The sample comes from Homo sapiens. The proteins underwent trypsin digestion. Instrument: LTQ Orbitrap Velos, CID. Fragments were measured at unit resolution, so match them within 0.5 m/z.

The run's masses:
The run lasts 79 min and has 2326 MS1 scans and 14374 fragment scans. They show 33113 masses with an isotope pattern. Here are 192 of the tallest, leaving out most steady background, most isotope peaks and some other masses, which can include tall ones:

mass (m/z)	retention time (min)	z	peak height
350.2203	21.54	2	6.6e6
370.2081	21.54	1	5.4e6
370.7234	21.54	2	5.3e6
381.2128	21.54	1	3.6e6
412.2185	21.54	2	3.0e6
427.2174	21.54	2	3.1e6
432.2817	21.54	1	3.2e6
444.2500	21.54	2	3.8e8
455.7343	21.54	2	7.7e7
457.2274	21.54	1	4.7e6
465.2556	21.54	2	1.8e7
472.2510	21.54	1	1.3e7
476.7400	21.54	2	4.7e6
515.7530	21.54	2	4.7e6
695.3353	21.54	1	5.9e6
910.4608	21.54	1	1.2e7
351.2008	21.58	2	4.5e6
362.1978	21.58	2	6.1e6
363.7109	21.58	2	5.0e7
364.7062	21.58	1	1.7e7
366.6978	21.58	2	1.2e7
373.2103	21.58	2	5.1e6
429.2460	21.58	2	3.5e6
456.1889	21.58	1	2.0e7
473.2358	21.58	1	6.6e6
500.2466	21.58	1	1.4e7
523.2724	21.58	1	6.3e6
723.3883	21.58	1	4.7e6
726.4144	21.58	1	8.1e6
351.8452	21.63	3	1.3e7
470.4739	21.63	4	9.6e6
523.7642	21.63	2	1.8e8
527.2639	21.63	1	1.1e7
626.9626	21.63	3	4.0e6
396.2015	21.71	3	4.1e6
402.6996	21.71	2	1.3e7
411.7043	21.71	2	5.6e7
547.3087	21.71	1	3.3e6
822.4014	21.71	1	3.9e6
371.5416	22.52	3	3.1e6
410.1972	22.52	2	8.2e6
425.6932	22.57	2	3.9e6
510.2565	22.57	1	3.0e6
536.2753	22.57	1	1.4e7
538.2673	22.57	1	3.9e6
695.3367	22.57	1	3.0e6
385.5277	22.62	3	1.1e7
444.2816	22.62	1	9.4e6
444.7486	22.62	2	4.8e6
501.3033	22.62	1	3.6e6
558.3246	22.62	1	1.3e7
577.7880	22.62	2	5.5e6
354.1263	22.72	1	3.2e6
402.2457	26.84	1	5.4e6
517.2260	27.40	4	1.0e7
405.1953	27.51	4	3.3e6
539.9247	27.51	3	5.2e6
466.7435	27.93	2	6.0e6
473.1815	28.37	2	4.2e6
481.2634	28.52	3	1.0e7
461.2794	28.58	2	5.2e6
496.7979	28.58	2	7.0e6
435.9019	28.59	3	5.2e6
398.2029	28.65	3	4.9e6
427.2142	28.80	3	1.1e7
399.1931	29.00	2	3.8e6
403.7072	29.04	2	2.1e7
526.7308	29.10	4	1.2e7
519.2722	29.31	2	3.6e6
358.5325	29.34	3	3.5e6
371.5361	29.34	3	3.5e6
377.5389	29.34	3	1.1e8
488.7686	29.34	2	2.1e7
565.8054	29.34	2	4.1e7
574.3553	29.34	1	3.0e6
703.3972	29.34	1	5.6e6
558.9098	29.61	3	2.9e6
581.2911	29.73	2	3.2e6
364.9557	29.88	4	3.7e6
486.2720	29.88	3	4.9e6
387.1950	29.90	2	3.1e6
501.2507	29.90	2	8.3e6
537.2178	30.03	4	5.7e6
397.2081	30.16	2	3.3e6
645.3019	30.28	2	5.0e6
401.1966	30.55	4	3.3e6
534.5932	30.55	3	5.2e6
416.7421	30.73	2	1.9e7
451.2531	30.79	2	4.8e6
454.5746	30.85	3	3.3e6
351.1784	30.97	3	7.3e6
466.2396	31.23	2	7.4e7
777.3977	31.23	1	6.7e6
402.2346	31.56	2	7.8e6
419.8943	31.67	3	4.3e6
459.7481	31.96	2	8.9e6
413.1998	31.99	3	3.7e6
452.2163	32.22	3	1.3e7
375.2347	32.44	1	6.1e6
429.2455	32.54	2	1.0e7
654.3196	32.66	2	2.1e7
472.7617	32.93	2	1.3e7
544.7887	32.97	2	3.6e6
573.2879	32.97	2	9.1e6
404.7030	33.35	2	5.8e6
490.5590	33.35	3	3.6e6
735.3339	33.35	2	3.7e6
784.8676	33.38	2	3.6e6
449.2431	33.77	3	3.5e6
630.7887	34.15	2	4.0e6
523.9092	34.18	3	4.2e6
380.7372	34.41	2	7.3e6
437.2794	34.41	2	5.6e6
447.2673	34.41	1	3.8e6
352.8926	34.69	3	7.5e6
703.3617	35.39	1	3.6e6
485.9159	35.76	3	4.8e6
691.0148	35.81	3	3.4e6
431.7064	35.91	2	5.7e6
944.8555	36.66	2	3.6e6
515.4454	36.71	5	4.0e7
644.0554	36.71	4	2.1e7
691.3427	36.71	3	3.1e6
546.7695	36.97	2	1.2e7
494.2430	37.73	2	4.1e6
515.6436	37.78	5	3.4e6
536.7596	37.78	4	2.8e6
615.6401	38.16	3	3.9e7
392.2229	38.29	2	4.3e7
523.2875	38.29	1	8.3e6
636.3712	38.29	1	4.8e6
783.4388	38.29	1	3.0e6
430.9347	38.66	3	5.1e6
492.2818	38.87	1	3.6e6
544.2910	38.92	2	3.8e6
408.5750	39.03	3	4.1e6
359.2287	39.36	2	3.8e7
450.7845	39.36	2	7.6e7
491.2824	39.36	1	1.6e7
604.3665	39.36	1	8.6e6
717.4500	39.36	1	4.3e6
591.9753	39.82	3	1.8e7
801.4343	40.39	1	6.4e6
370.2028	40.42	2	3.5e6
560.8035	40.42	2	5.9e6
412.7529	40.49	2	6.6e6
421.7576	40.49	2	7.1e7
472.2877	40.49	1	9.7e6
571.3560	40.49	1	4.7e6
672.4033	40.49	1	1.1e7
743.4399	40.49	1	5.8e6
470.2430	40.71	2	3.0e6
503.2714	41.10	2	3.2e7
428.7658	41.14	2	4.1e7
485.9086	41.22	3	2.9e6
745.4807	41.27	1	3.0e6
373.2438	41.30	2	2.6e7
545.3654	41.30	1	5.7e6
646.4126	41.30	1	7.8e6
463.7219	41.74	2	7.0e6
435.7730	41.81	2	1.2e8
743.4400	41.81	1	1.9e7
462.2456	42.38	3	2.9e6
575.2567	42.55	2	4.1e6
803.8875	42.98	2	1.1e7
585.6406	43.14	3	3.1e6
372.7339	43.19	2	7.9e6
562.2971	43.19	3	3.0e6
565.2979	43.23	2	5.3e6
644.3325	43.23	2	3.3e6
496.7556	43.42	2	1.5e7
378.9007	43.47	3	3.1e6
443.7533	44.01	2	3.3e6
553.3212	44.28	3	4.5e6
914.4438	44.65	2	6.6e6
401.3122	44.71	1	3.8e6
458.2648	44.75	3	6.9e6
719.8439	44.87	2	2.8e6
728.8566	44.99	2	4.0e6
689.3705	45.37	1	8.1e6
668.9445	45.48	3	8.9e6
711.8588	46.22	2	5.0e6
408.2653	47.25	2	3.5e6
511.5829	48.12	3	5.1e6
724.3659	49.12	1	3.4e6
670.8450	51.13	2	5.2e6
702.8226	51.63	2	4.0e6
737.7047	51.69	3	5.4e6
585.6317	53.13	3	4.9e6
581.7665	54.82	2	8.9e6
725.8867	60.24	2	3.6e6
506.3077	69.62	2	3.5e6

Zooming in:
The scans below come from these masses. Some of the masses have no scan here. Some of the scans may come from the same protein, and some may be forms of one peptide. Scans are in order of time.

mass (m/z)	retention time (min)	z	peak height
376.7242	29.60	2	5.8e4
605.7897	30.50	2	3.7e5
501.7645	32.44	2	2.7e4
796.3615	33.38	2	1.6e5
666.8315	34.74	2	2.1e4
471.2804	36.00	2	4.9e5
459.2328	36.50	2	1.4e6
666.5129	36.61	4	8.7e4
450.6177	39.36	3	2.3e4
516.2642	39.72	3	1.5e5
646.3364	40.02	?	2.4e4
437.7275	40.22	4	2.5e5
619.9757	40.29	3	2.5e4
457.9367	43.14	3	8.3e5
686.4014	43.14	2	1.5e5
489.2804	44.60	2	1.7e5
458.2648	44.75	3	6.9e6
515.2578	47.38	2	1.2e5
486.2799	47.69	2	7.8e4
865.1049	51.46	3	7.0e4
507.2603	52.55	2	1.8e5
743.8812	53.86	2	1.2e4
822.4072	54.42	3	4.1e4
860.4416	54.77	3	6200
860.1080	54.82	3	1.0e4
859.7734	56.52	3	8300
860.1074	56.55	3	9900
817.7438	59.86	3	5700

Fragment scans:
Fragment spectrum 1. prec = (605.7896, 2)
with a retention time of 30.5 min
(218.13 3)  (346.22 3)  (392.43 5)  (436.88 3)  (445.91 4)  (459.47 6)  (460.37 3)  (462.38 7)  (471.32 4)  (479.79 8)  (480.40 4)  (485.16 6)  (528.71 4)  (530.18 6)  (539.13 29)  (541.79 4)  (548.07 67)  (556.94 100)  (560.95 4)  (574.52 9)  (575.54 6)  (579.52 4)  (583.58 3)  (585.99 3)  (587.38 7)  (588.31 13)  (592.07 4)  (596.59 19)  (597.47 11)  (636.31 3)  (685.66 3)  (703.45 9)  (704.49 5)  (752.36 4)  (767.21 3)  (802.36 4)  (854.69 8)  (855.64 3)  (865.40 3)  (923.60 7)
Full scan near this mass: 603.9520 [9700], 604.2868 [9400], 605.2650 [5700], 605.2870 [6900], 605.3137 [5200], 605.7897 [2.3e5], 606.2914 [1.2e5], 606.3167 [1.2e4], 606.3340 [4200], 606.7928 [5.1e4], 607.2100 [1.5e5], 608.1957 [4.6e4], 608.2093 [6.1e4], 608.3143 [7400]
Peak labels: none
Peptide call: not identified

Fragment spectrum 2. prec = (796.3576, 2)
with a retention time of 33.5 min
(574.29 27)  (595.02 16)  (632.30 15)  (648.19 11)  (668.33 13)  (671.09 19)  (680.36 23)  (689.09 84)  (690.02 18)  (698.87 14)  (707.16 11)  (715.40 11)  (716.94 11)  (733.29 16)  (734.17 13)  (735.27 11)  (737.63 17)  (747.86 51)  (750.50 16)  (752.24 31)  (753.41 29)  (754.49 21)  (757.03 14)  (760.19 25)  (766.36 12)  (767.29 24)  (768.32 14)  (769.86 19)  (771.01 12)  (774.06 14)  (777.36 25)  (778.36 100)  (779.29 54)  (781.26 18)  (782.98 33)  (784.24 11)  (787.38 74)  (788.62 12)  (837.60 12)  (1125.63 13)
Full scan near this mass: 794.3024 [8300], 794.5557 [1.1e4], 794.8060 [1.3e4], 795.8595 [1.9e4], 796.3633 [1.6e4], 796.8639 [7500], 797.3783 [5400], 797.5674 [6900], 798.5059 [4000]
Peak labels: none
Peptide call: unidentified

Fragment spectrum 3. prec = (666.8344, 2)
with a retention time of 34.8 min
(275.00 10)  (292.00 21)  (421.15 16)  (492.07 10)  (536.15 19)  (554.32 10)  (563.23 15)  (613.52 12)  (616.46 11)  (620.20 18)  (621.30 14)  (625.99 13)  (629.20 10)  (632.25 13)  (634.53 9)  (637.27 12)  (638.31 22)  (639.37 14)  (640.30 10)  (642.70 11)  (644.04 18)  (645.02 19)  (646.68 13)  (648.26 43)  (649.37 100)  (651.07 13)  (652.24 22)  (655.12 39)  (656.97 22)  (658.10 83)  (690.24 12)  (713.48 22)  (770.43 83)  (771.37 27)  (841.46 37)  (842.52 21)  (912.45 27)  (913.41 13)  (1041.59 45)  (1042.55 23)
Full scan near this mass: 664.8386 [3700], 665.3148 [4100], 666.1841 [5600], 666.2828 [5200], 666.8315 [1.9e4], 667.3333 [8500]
Peak labels: 616.46 [y5], 713.48 [y6], 770.43 [y7], 841.46 [y8], 912.45 [y9], 1041.59 [y10], 292.00 [b2], 421.15 [b3], 492.07 [b4], 563.23 [b5], 620.20 [b6], 275.00 [b2-NH3], 658.10 [parent-H2O++], 771.37 [y7 iso1], 842.52 [y8 iso1], 913.41 [y9 iso1], 1042.55 [y10 iso1]
Peptide call: YQEAAGPQEALR, high, 99%

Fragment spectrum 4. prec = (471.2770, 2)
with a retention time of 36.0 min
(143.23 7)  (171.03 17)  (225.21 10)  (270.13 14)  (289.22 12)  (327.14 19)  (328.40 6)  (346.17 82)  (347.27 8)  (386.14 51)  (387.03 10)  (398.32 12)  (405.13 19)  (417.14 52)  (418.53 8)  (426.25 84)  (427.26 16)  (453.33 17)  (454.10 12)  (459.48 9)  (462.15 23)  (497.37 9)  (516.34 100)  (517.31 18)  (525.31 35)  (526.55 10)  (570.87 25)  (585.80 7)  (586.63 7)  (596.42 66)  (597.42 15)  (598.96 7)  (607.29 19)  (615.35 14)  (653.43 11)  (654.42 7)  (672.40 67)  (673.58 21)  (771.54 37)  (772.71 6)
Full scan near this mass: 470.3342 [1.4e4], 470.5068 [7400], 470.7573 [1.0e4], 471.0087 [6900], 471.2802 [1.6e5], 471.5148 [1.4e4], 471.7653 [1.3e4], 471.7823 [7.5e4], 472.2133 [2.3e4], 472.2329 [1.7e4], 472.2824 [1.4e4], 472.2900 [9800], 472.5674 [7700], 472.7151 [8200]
Peak labels: 289.22 [y3], 346.17 [y4], 417.14 [y5], 516.34 [y6], 615.35 [y7], 672.40 [y8], 771.54 [y9], 386.14 [y9++], 171.03 [b2], 270.13 [b3], 327.14 [b4], 426.25 [b5], 525.31 [b6], 596.42 [b7], 653.43 [b8], 143.23 [a2], 497.37 [a6], 462.15 [parent-H2O++], 427.26 [b5 iso1], 517.31 [y6 iso1], 597.42 [b7 iso1], 673.58 [y8 iso1], 772.71 [y9 iso1]
Peptide call: AVVGVVAGGGR, high, 99%

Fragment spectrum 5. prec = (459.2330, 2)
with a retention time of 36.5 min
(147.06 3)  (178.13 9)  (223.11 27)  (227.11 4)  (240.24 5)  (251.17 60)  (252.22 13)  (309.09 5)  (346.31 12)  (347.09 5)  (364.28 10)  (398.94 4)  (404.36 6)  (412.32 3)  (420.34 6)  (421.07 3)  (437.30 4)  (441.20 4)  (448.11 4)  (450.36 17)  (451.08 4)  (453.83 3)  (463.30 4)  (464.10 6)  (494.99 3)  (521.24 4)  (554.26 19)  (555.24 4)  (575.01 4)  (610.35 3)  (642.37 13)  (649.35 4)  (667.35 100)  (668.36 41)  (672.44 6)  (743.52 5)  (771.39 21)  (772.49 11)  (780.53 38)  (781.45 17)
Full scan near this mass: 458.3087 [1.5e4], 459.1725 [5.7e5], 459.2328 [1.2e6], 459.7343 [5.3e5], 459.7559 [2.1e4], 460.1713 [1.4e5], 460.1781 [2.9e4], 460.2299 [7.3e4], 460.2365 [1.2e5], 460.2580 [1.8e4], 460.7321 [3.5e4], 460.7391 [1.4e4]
Peak labels: 147.06 [y1], 554.26 [y4], 667.35 [y5], 780.53 [y6], 251.17 [b2], 364.28 [b3], 642.37 [b5], 771.39 [b6], 649.35 [y5-H2O], 346.31 [b3-H2O], 223.11 [a2], 450.36 [parent-H2O++], 555.24 [y4 iso1], 668.36 [y5 iso1], 772.49 [b6 iso1], 781.45 [y6 iso1]
Peptide call: HLLMM[Oxidation]EK, medium, 80%; HLLM[Oxidation]MEK, very low, 20%
The fragments leave the site open.

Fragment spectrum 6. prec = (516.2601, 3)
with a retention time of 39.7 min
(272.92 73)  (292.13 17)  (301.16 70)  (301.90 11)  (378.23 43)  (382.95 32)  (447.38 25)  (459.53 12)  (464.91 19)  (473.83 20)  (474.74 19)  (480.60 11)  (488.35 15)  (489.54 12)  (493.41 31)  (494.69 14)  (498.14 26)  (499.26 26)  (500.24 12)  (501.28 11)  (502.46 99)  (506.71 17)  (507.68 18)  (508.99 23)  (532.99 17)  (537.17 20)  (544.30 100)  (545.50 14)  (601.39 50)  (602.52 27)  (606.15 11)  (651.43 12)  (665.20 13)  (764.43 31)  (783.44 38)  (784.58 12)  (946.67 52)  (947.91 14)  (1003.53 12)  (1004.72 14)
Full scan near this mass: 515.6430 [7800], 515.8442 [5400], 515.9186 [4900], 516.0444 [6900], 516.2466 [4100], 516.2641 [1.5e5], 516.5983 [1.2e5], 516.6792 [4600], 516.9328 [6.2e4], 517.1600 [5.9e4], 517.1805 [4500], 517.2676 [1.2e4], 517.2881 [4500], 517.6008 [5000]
Peak labels: 447.38 [y4], 544.30 [y5], 272.92 [y5++], 601.39 [y6], 301.16 [y6++], 764.43 [y7], 382.95 [y7++], 665.20 [y12++], 783.44 [b7], 946.67 [b8], 1003.53 [b9], 502.46 [b9++], 464.91 [b8-H2O++], 493.41 [b9-H2O++], 473.83 [b8++ or y9-H2O++], 545.50 [y5 iso1], 784.58 [b7 iso1]
Peptide call: AFIHNSLYGPGTNR, fairly high, 90%

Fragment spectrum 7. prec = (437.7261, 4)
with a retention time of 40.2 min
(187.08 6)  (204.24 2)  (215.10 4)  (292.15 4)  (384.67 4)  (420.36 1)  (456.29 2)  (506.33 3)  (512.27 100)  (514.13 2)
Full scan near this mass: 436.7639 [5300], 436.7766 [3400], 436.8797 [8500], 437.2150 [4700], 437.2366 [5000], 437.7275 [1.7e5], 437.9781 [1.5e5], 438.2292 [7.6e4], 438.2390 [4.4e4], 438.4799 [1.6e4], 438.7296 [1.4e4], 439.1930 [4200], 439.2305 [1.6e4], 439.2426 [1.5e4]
Peak labels: 512.27 [y4], 506.33 [y9++]
Peptide call: YGYAPKGSSLVLYSDK, low, 60%; anything else, low, 40%

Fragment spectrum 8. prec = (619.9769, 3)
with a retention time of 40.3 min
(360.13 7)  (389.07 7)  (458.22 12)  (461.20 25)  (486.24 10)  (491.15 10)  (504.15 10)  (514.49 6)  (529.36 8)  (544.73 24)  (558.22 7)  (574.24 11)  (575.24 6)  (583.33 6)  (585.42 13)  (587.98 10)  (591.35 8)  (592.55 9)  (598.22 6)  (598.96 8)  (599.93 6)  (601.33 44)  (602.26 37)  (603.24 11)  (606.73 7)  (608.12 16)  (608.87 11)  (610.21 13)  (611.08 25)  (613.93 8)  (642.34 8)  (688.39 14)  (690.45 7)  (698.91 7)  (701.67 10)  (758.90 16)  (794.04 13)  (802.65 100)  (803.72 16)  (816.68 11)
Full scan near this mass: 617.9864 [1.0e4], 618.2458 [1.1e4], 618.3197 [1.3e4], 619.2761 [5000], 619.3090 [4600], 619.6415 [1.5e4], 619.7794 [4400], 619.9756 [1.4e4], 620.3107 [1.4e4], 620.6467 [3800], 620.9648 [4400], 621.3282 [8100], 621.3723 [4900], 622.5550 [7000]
Peak labels: 529.36 [y9++], 642.34 [y11++], 461.20 [b4], 688.39 [b6], 458.22 [b8++], 690.45 [y12-H2O++]
Peptide call: DESENLLNQARELQAK, fairly high, 90%

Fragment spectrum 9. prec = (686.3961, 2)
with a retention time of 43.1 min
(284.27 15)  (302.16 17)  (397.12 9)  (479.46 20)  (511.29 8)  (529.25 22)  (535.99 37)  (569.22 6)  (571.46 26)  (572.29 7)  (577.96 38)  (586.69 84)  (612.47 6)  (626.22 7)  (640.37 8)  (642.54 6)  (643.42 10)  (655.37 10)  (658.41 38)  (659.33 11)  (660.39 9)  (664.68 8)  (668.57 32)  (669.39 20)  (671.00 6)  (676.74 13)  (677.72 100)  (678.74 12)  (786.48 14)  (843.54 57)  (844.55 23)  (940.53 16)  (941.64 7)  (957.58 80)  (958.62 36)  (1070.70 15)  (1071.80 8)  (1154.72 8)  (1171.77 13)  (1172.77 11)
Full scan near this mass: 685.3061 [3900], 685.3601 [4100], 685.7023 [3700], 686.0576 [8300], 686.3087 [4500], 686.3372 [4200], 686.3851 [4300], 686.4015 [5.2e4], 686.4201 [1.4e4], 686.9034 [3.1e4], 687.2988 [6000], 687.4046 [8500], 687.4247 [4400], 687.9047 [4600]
Peak labels: 658.41 [y5], 786.48 [y6], 843.54 [y7], 957.58 [y8], 479.46 [y8++], 1070.70 [y9], 535.99 [y9++], 1171.77 [y10], 586.69 [y10++], 302.16 [b3], 640.37 [y5-H2O], 940.53 [y8-NH3], 1154.72 [y10-NH3], 284.27 [b3-H2O], 511.29 [b5-H2O], 569.22 [b6-NH3], 529.25 [b5 or y4], 677.72 [parent-H2O++], 659.33 [y5 iso1], 844.55 [y7 iso1], 941.64 [y8-NH3 iso1], 958.62 [y8 iso1], 1071.80 [y9 iso1], 1172.77 [y10 iso1]
Peptide call: SLTINGKEQLLR, high, 99%

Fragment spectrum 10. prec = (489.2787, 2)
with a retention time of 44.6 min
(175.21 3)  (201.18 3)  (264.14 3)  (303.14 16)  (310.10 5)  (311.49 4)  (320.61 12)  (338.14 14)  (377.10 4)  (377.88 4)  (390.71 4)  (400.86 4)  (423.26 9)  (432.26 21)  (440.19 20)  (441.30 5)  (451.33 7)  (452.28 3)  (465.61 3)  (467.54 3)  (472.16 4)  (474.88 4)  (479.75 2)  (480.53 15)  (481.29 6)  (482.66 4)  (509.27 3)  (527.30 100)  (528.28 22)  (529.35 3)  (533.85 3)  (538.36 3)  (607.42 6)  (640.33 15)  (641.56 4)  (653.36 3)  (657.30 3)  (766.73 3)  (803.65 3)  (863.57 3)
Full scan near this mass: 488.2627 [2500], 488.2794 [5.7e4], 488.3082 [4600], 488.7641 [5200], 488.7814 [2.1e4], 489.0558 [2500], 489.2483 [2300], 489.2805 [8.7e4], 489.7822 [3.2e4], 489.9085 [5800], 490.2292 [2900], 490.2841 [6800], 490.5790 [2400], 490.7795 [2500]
Peak labels: 175.21 [y1], 303.14 [y2], 440.19 [y3], 527.30 [y4], 264.14 [y4++], 640.33 [y5], 320.61 [y5++], 338.14 [b3], 451.33 [b4], 538.36 [b5], 509.27 [y4-H2O], 657.30 [b6-H2O], 310.10 [a3], 423.26 [a4 or y3-NH3], 480.53 [parent-H2O++], 441.30 [y3 iso1], 528.28 [y4 iso1]
Peptide call: [Gln->pyro-Glu]-QLLISHQR, high, 99%

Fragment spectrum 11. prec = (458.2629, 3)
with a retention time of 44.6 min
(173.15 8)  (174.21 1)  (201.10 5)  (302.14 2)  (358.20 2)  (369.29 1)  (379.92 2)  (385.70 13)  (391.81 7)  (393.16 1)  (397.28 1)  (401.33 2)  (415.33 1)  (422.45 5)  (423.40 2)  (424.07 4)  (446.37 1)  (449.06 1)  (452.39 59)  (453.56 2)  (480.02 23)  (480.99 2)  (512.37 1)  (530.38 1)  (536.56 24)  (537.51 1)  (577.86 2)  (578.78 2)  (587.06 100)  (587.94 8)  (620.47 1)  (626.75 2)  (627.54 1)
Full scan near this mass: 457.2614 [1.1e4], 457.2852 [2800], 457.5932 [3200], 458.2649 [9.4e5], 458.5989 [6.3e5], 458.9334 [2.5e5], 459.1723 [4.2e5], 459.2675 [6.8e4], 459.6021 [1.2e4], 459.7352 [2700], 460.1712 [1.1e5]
Peak labels: 480.02 [y8++], 536.56 [y9++], 587.06 [y10++], 391.81 [y10+++], 201.10 [b2], 302.14 [b3], 422.45 [b8++], 577.86 [y10-H2O++], 173.15 [a2], 452.39 [parent-H2O+++]
Peptide call: SLTINGKEQ[Deamidated]LLR, medium, 70%; SLTIN[Deamidated]GKEQLLR, very low, 25%
The fragments leave the site open.

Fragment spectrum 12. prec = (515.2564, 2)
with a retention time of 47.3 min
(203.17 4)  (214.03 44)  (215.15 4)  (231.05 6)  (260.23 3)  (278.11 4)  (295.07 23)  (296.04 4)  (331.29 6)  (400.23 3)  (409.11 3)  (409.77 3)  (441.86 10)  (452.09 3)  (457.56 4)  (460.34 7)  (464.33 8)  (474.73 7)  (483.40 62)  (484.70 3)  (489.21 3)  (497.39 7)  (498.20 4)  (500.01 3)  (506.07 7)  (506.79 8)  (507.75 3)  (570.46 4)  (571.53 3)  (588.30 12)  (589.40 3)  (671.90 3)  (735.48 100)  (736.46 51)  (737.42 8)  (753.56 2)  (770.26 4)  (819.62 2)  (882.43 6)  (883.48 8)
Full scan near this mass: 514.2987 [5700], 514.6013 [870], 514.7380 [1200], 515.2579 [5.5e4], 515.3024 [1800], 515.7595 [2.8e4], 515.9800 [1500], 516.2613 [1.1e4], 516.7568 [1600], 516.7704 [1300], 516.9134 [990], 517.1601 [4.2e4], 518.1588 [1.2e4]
Peak labels: 260.23 [y2], 331.29 [y3], 460.34 [y4], 588.30 [y5], 735.48 [y6], 882.43 [y7], 441.86 [y7++], 295.07 [b2], 770.26 [b6], 883.48 [b7], 589.40 [y5 iso1], 736.46 [y6 iso1]
Peptide call: M[Oxidation]M[Oxidation]FKEALK, high, 99%

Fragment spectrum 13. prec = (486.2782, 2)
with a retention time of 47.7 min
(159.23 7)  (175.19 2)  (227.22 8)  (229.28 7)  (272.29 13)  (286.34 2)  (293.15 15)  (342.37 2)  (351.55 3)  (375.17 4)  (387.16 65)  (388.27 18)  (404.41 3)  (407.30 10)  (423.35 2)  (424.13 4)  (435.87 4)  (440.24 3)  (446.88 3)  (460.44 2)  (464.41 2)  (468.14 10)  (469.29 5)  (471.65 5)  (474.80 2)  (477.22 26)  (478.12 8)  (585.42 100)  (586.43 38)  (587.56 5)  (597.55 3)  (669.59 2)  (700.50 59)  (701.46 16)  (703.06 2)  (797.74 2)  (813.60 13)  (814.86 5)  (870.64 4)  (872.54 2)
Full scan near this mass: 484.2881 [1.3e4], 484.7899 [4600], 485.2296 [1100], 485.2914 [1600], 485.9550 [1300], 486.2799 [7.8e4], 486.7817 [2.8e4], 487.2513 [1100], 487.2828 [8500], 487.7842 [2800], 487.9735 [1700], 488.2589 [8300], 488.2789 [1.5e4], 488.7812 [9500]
Peak labels: 175.19 [y1], 585.42 [y5], 293.15 [y5++], 700.50 [y6], 813.60 [y7], 407.30 [y7++], 870.64 [y8], 435.87 [y8++], 159.23 [b2], 272.29 [b3], 387.16 [b4], 597.55 [b6], 477.22 [parent-H2O++], 388.27 [b4 iso1], 586.43 [y5 iso1], 701.46 [y6 iso1]
Peptide call: TGLDPLTVR, high, 99%

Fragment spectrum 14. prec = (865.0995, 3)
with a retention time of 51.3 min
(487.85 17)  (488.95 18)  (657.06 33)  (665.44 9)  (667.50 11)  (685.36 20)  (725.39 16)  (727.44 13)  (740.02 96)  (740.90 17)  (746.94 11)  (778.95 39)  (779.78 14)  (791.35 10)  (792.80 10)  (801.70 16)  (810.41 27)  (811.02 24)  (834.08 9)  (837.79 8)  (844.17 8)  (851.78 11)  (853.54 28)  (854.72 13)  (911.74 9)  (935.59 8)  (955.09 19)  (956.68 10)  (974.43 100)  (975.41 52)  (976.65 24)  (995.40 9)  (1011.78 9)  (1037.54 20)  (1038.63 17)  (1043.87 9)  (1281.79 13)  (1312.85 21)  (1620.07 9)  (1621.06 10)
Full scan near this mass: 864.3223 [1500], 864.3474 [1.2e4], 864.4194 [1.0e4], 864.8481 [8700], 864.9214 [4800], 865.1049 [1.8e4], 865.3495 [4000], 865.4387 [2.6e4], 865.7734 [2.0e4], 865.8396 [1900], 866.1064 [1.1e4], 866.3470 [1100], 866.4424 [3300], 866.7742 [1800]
Peak labels: 665.44 [y5], 974.43 [y8], 487.85 [y8++], 657.06 [y11++], 778.95 [y13++], 955.09 [y17++], 1011.78 [y18++], 685.36 [b7], 853.54 [b9], 1037.54 [b11], 1281.79 [b13], 810.41 [b16++], 854.72 [b9 iso1], 975.41 [y8 iso1], 1038.63 [b11 iso1]
Peptide call: KAGSVELPAPSPM[Oxidation]PQLPPDTLEM[Oxidation]R, fairly high, 90%

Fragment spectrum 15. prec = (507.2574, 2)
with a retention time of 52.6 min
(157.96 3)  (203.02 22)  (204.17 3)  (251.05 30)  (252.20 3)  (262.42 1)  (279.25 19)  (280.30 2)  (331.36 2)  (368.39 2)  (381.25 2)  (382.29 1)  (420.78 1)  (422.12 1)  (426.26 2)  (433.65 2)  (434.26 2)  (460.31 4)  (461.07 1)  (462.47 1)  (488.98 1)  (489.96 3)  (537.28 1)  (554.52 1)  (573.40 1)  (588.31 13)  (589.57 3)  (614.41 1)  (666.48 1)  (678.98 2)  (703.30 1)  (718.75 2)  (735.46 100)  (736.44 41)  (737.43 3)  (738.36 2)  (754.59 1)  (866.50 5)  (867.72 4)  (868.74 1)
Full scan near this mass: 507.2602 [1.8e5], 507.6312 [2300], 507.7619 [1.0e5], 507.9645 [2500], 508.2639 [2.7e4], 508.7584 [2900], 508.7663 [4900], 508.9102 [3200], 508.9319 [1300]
Against scan 12, the neutral mass is about 16.00 Da lighter. Recurring here: that scan's y3, y4, y5 and y6. Moved by the same mass: scan 12's b2 to 279.25, y7 to 866.50.
Peak labels: 331.36 [y3], 460.31 [y4], 588.31 [y5], 735.46 [y6], 866.50 [y7], 279.25 [b2], 251.05 [a2], 736.44 [y6 iso1]
Peptide call: M[Oxidation]MFKEALK, fairly high, 95%

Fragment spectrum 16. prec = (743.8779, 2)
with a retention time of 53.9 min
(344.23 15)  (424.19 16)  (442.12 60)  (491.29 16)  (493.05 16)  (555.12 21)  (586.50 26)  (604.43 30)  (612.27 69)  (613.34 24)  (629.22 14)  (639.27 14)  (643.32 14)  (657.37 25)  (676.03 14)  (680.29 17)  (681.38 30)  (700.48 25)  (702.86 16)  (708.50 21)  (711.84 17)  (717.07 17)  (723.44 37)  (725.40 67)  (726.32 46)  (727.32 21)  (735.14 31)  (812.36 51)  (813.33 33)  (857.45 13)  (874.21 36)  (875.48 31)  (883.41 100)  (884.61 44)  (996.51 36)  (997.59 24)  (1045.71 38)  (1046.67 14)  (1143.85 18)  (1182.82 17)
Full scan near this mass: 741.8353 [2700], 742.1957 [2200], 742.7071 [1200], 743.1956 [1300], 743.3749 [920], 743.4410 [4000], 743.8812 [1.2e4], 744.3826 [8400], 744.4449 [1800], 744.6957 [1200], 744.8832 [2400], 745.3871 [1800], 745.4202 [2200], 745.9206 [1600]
Peak labels: 442.12 [y4], 555.12 [y5], 612.27 [y6], 812.36 [y8], 883.41 [y9], 996.51 [y10], 629.22 [y12++], 344.23 [b3], 491.29 [b4], 604.43 [b5], 875.48 [b8], 1045.71 [b10], 1182.82 [b11], 424.19 [y4-H2O], 586.50 [b5-H2O], 657.37 [b6-H2O], 857.45 [b8-H2O], 735.14 [parent-H2O++], 613.34 [y6 iso1], 813.33 [y8 iso1], 884.61 [y9 iso1], 997.59 [y10 iso1], 1046.67 [b10 iso1]
Peptide call: TELFIAAEGIHTGQ, high, 99%

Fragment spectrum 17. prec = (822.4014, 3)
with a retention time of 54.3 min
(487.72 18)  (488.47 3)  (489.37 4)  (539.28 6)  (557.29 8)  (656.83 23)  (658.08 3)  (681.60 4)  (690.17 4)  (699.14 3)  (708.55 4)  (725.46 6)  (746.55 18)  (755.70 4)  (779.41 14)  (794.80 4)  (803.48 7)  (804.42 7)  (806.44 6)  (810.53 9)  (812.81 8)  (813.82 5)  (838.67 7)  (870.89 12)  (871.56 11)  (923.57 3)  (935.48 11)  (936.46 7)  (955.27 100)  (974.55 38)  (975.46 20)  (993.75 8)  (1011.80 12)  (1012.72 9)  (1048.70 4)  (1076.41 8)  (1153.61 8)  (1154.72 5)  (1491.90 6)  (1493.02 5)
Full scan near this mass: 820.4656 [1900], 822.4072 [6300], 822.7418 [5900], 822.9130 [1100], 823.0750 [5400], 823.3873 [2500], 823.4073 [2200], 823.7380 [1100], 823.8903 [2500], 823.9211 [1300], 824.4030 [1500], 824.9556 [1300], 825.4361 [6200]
Relative to scan 14, this peptide measures about 128.09 Da lighter. Shared peaks include scan 14's y8, y8++, y11++, y17++ and y18++. Shifted by that mass, divided by the ion's charge: that scan's b7 to 557.29 (b6 here), b9 to 725.46 (b8 here), b13 to 1153.61 (b12 here), b16++ to 746.55 (b15++ here).
Peak labels: 974.55 [y8], 487.72 [y8++], 656.83 [y11++], 870.89 [y15++], 955.27 [y17++], 1011.80 [y18++], 557.29 [b6], 725.46 [b8], 1153.61 [b12], 1491.90 [b15], 746.55 [b15++], 539.28 [b6-H2O], 804.42 [b9-H2O], 975.46 [y8 iso1], 1154.72 [b12 iso1], 1493.02 [b15 iso1]
Peptide call: AGSVELPAPSPM[Oxidation]PQLPPDTLEM[Oxidation]R, fairly high, 90%

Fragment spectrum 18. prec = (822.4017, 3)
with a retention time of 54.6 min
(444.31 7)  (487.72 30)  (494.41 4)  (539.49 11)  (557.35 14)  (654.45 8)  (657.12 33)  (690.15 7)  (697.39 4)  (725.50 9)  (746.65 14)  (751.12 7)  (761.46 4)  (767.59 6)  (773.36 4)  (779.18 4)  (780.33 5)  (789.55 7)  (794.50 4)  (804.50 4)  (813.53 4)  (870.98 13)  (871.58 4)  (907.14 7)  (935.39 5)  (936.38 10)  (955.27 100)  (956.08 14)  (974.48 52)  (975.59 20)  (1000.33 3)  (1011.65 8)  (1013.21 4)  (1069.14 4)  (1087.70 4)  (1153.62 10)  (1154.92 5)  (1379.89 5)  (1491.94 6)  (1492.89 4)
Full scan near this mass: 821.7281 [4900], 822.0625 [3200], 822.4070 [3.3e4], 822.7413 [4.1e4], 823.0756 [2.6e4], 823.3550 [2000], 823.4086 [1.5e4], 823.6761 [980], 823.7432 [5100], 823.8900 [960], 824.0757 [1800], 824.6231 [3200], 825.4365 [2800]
Same precursor as scan 17 and at about the same time. Shared peaks include that scan's b15, b15++, y8, y8++, y11++, y15++, y17++ and y18++.
Peak labels: 780.33 [y6], 974.48 [y8], 487.72 [y8++], 1087.70 [y9], 657.12 [y11++], 779.18 [y13++], 870.98 [y15++], 955.27 [y17++], 1011.65 [y18++], 444.31 [b5], 557.35 [b6], 654.45 [b7], 725.50 [b8], 1153.62 [b12], 690.15 [b14++], 1491.94 [b15], 746.65 [b15++], 813.53 [y14-H2O++], 539.49 [b6-H2O], 804.50 [b9-H2O], 794.50 [a9], 975.59 [y8 iso1], 1492.89 [b15 iso1]
Peptide call: AGSVELPAPSPM[Oxidation]PQLPPDTLEM[Oxidation]R, fairly high, 90%

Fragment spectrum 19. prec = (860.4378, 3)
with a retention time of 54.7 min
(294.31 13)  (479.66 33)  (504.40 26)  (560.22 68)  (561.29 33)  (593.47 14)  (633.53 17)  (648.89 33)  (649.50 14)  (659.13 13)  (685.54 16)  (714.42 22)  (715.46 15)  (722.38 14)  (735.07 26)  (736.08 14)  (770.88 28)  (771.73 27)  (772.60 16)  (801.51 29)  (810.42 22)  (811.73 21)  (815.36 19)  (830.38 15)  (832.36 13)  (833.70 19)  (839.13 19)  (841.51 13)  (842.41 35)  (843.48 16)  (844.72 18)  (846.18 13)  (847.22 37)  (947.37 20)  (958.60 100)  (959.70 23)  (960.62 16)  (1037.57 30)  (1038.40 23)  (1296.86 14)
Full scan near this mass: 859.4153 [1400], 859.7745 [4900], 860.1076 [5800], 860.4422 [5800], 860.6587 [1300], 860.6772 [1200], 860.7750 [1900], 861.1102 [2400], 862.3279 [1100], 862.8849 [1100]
Peak labels: 649.50 [y5], 958.60 [y8], 479.66 [y8++], 1296.86 [y11], 648.89 [y11++], 722.38 [y12++], 770.88 [y13++], 947.37 [y17++], 685.54 [b7], 1037.57 [b11], 810.42 [b16++], 801.51 [b16-H2O++], 959.70 [y8 iso1], 1038.40 [b11 iso1]
Peptide call: KAGSVELPAPSPM[Oxidation]PQLPPDTLEMR as its M+2 isotope, fairly high, 90%

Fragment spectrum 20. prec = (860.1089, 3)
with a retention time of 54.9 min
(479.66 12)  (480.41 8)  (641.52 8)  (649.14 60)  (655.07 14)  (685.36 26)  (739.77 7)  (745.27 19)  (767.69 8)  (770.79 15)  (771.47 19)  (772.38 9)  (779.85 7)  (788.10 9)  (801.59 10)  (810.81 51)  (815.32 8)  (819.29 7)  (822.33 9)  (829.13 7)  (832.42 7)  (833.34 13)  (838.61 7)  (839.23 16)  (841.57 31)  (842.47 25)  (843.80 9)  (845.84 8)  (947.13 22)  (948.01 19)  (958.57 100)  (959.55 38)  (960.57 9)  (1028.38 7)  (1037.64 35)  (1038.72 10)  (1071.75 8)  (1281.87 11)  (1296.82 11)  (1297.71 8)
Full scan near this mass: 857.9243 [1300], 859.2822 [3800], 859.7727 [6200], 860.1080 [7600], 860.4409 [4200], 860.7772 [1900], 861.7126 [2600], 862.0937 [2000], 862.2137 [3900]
Peak labels: 958.57 [y8], 1071.75 [y9], 1296.82 [y11], 770.79 [y13++], 947.13 [y17++], 685.36 [b7], 1037.64 [b11], 1281.87 [b13], 641.52 [b13++], 810.81 [b16++], 801.59 [b16-H2O++], 649.14 [y11++ or y5], 959.55 [y8 iso1], 1038.72 [b11 iso1], 1297.71 [y11 iso1]
Peptide call: KAGSVELPAPSPM[Oxidation]PQLPPDTLEMR as its M+1 isotope, fairly high, 85%; anything else, very low, 15%

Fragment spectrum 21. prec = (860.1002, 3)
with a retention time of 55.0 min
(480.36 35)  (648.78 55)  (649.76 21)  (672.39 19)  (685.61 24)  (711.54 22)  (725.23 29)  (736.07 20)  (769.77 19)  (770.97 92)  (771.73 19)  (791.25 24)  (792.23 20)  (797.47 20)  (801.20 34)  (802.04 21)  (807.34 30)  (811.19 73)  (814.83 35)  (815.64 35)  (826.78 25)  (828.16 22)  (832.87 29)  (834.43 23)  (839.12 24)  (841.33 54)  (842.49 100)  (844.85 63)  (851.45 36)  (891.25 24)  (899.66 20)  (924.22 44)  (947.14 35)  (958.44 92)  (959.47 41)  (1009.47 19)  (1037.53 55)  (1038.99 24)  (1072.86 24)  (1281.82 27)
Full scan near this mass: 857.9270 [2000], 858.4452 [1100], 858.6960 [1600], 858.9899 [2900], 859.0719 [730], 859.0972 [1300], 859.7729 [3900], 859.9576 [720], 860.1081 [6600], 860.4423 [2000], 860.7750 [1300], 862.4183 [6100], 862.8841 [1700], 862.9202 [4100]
Peak labels: 958.44 [y8], 648.78 [y11++], 770.97 [y13++], 814.83 [y14++], 947.14 [y17++], 685.61 [b7], 1037.53 [b11], 1281.82 [b13], 1009.47 [a11], 959.47 [y8 iso1]
Peptide call: KAGSVELPAPSPM[Oxidation]PQLPPDTLEMR as its M+1 isotope, low, 60%; anything else, low, 40%

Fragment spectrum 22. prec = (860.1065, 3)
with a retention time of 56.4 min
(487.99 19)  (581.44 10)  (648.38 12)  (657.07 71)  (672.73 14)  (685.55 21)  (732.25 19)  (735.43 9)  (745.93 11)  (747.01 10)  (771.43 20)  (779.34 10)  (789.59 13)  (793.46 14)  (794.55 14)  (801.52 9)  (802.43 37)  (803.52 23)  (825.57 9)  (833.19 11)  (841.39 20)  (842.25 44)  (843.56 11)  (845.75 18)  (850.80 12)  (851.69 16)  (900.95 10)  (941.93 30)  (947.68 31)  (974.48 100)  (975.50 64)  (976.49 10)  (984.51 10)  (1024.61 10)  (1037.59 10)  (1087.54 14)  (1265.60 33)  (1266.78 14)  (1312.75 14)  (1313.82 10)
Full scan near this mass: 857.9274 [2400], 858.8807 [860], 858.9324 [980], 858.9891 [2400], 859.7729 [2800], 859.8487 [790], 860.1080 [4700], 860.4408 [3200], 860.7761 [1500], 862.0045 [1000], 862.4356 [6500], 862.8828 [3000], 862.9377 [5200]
Peak labels: 974.48 [y8], 487.99 [y8++], 1087.54 [y9], 1312.75 [y11], 657.07 [y11++], 685.55 [b7], 1037.59 [b11], 1265.60 [b13], 745.93 [b15++], 802.43 [b16++], 793.46 [b16-H2O++], 842.25 [b17-H2O++], 975.50 [y8 iso1], 1266.78 [b13 iso1], 1313.82 [y11 iso1]
Peptide call: KAGSVELPAPSPMPQLPPDTLEM[Oxidation]R as its M+1 isotope, fairly high, 90%

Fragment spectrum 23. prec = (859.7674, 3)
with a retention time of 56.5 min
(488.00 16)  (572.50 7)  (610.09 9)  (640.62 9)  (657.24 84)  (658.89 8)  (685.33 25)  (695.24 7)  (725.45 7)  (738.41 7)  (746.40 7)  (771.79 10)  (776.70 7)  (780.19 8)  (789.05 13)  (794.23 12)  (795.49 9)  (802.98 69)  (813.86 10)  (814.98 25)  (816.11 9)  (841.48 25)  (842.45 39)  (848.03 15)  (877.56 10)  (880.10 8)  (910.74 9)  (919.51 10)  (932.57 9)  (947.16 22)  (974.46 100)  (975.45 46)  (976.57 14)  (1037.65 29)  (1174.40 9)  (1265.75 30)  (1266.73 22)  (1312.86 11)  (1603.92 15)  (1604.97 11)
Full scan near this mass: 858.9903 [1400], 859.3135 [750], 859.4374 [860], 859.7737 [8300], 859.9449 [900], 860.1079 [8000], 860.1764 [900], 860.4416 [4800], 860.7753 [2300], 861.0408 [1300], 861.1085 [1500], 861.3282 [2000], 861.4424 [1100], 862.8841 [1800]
Relative to scan 14, the neutral mass is about 16.00 Da lighter. Shared peaks include scan 14's b7, b11, y8, y8++ and y11++. Shifted by that mass, divided by the ion's charge: scan 14's b13 to 1265.75, y17++ to 947.16.
Peak labels: 780.19 [y6], 877.56 [y7], 974.46 [y8], 488.00 [y8++], 1312.86 [y11], 657.24 [y11++], 947.16 [y17++], 572.50 [b6], 685.33 [b7], 1037.65 [b11], 1265.75 [b13], 1603.92 [b16], 932.57 [b10-H2O], 842.45 [b17-H2O++ or b17-NH3++], 975.45 [y8 iso1], 1266.73 [b13 iso1], 1604.97 [b16 iso1]
Peptide call: KAGSVELPAPSPMPQLPPDTLEM[Oxidation]R, fairly high, 90%

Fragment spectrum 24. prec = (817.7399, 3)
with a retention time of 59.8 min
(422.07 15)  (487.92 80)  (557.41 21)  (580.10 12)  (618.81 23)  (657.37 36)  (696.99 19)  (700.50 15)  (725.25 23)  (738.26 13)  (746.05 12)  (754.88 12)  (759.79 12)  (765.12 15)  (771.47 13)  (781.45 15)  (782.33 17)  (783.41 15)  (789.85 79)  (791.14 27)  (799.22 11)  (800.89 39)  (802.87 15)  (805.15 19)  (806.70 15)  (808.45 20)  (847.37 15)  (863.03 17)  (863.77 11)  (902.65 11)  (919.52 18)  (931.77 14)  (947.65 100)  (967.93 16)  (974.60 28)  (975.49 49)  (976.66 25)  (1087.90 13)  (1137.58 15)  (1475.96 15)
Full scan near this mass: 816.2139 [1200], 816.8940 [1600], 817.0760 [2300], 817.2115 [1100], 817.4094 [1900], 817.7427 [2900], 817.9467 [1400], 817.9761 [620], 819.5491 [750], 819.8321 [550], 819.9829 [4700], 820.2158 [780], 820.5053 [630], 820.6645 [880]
Peak labels: 974.60 [y8], 487.92 [y8++], 657.37 [y11++], 771.47 [y13++], 863.77 [y15++], 947.65 [y17++], 557.41 [b6], 725.25 [b8], 1137.58 [b12]
Peptide call: AGSVELPAPSPMPQ[Deamidated]LPPDTLEM[Oxidation]R as its M+1 isotope, low, 45%; AGSVELPAPSPMPQLPPDTLEM[Oxidation]R as its M+2 isotope, low, 40%; anything else, very low, 15%
A deamidated peptide is hard to tell from a heavier isotope of the unmodified one.

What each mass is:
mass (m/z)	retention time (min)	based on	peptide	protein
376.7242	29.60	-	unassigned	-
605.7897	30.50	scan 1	unassigned	-
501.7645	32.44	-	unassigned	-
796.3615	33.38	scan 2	unassigned	-
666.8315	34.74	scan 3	YQEAAGPQEALR	ZSCAN25
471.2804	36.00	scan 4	AVVGVVAGGGR	RPL8
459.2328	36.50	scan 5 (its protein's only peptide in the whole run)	HLLMM[Oxidation]EK (site uncertain)	ABCA13 (rests on one peptide)
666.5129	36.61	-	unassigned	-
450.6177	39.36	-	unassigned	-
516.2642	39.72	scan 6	AFIHNSLYGPGTNR	NOL7
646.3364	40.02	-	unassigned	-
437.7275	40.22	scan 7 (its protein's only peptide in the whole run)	YGYAPKGSSLVLYSDK (uncertain)	SGPL1, if the peptide is right (rests on one peptide)
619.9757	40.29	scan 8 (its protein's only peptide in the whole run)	DESENLLNQARELQAK	LAMA4 (rests on one peptide)
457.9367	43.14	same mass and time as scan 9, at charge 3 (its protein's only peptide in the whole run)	SLTINGKEQLLR	DNAJB6 (rests on one peptide)
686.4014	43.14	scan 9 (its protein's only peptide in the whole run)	SLTINGKEQLLR	DNAJB6 (rests on one peptide)
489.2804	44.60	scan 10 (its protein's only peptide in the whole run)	[Gln->pyro-Glu]-QLLISHQR	RPP30 (rests on one peptide)
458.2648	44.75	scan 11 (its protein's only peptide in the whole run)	SLTINGKEQ[Deamidated]LLR (site uncertain)	DNAJB6 (rests on one peptide)
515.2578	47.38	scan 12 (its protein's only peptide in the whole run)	M[Oxidation]M[Oxidation]FKEALK	LARS1 (rests on one peptide)
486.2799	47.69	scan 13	TGLDPLTVR	RPP25L
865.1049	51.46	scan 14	KAGSVELPAPSPM[Oxidation]PQLPPDTLEM[Oxidation]R	RPP25L
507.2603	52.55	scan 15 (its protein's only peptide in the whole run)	M[Oxidation]MFKEALK	LARS1 (rests on one peptide)
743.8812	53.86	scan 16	TELFIAAEGIHTGQ	RPL8
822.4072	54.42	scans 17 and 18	AGSVELPAPSPM[Oxidation]PQLPPDTLEM[Oxidation]R	RPP25L
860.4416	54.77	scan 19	KAGSVELPAPSPM[Oxidation]PQLPPDTLEMR as its M+2 isotope	RPP25L
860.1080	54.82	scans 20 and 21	KAGSVELPAPSPM[Oxidation]PQLPPDTLEMR as its M+1 isotope	RPP25L
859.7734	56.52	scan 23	KAGSVELPAPSPMPQLPPDTLEM[Oxidation]R	RPP25L
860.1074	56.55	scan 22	KAGSVELPAPSPMPQLPPDTLEM[Oxidation]R as its M+1 isotope	RPP25L
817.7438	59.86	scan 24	AGSVELPAPSPMPQ[Deamidated]LPPDTLEM[Oxidation]R as its M+1 isotope (only a guess)	RPP25L, if the peptide is right

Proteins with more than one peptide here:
- Scans 4 and 16: 2 peptides of Large ribosomal subunit protein uL2 (RPL8, P62917). These scans cover residues 73-86 and 164-174 of its 257 residues.
- Scans 13, 14, 17, 18, 19, 20, 22 and 23: 3 peptides of Ribonuclease P protein subunit p25-like protein (RPP25L, Q8N5L8). These scans cover residues 6-29 and 103-111 of its 163 residues. Scans 21 and 24 may belong here too.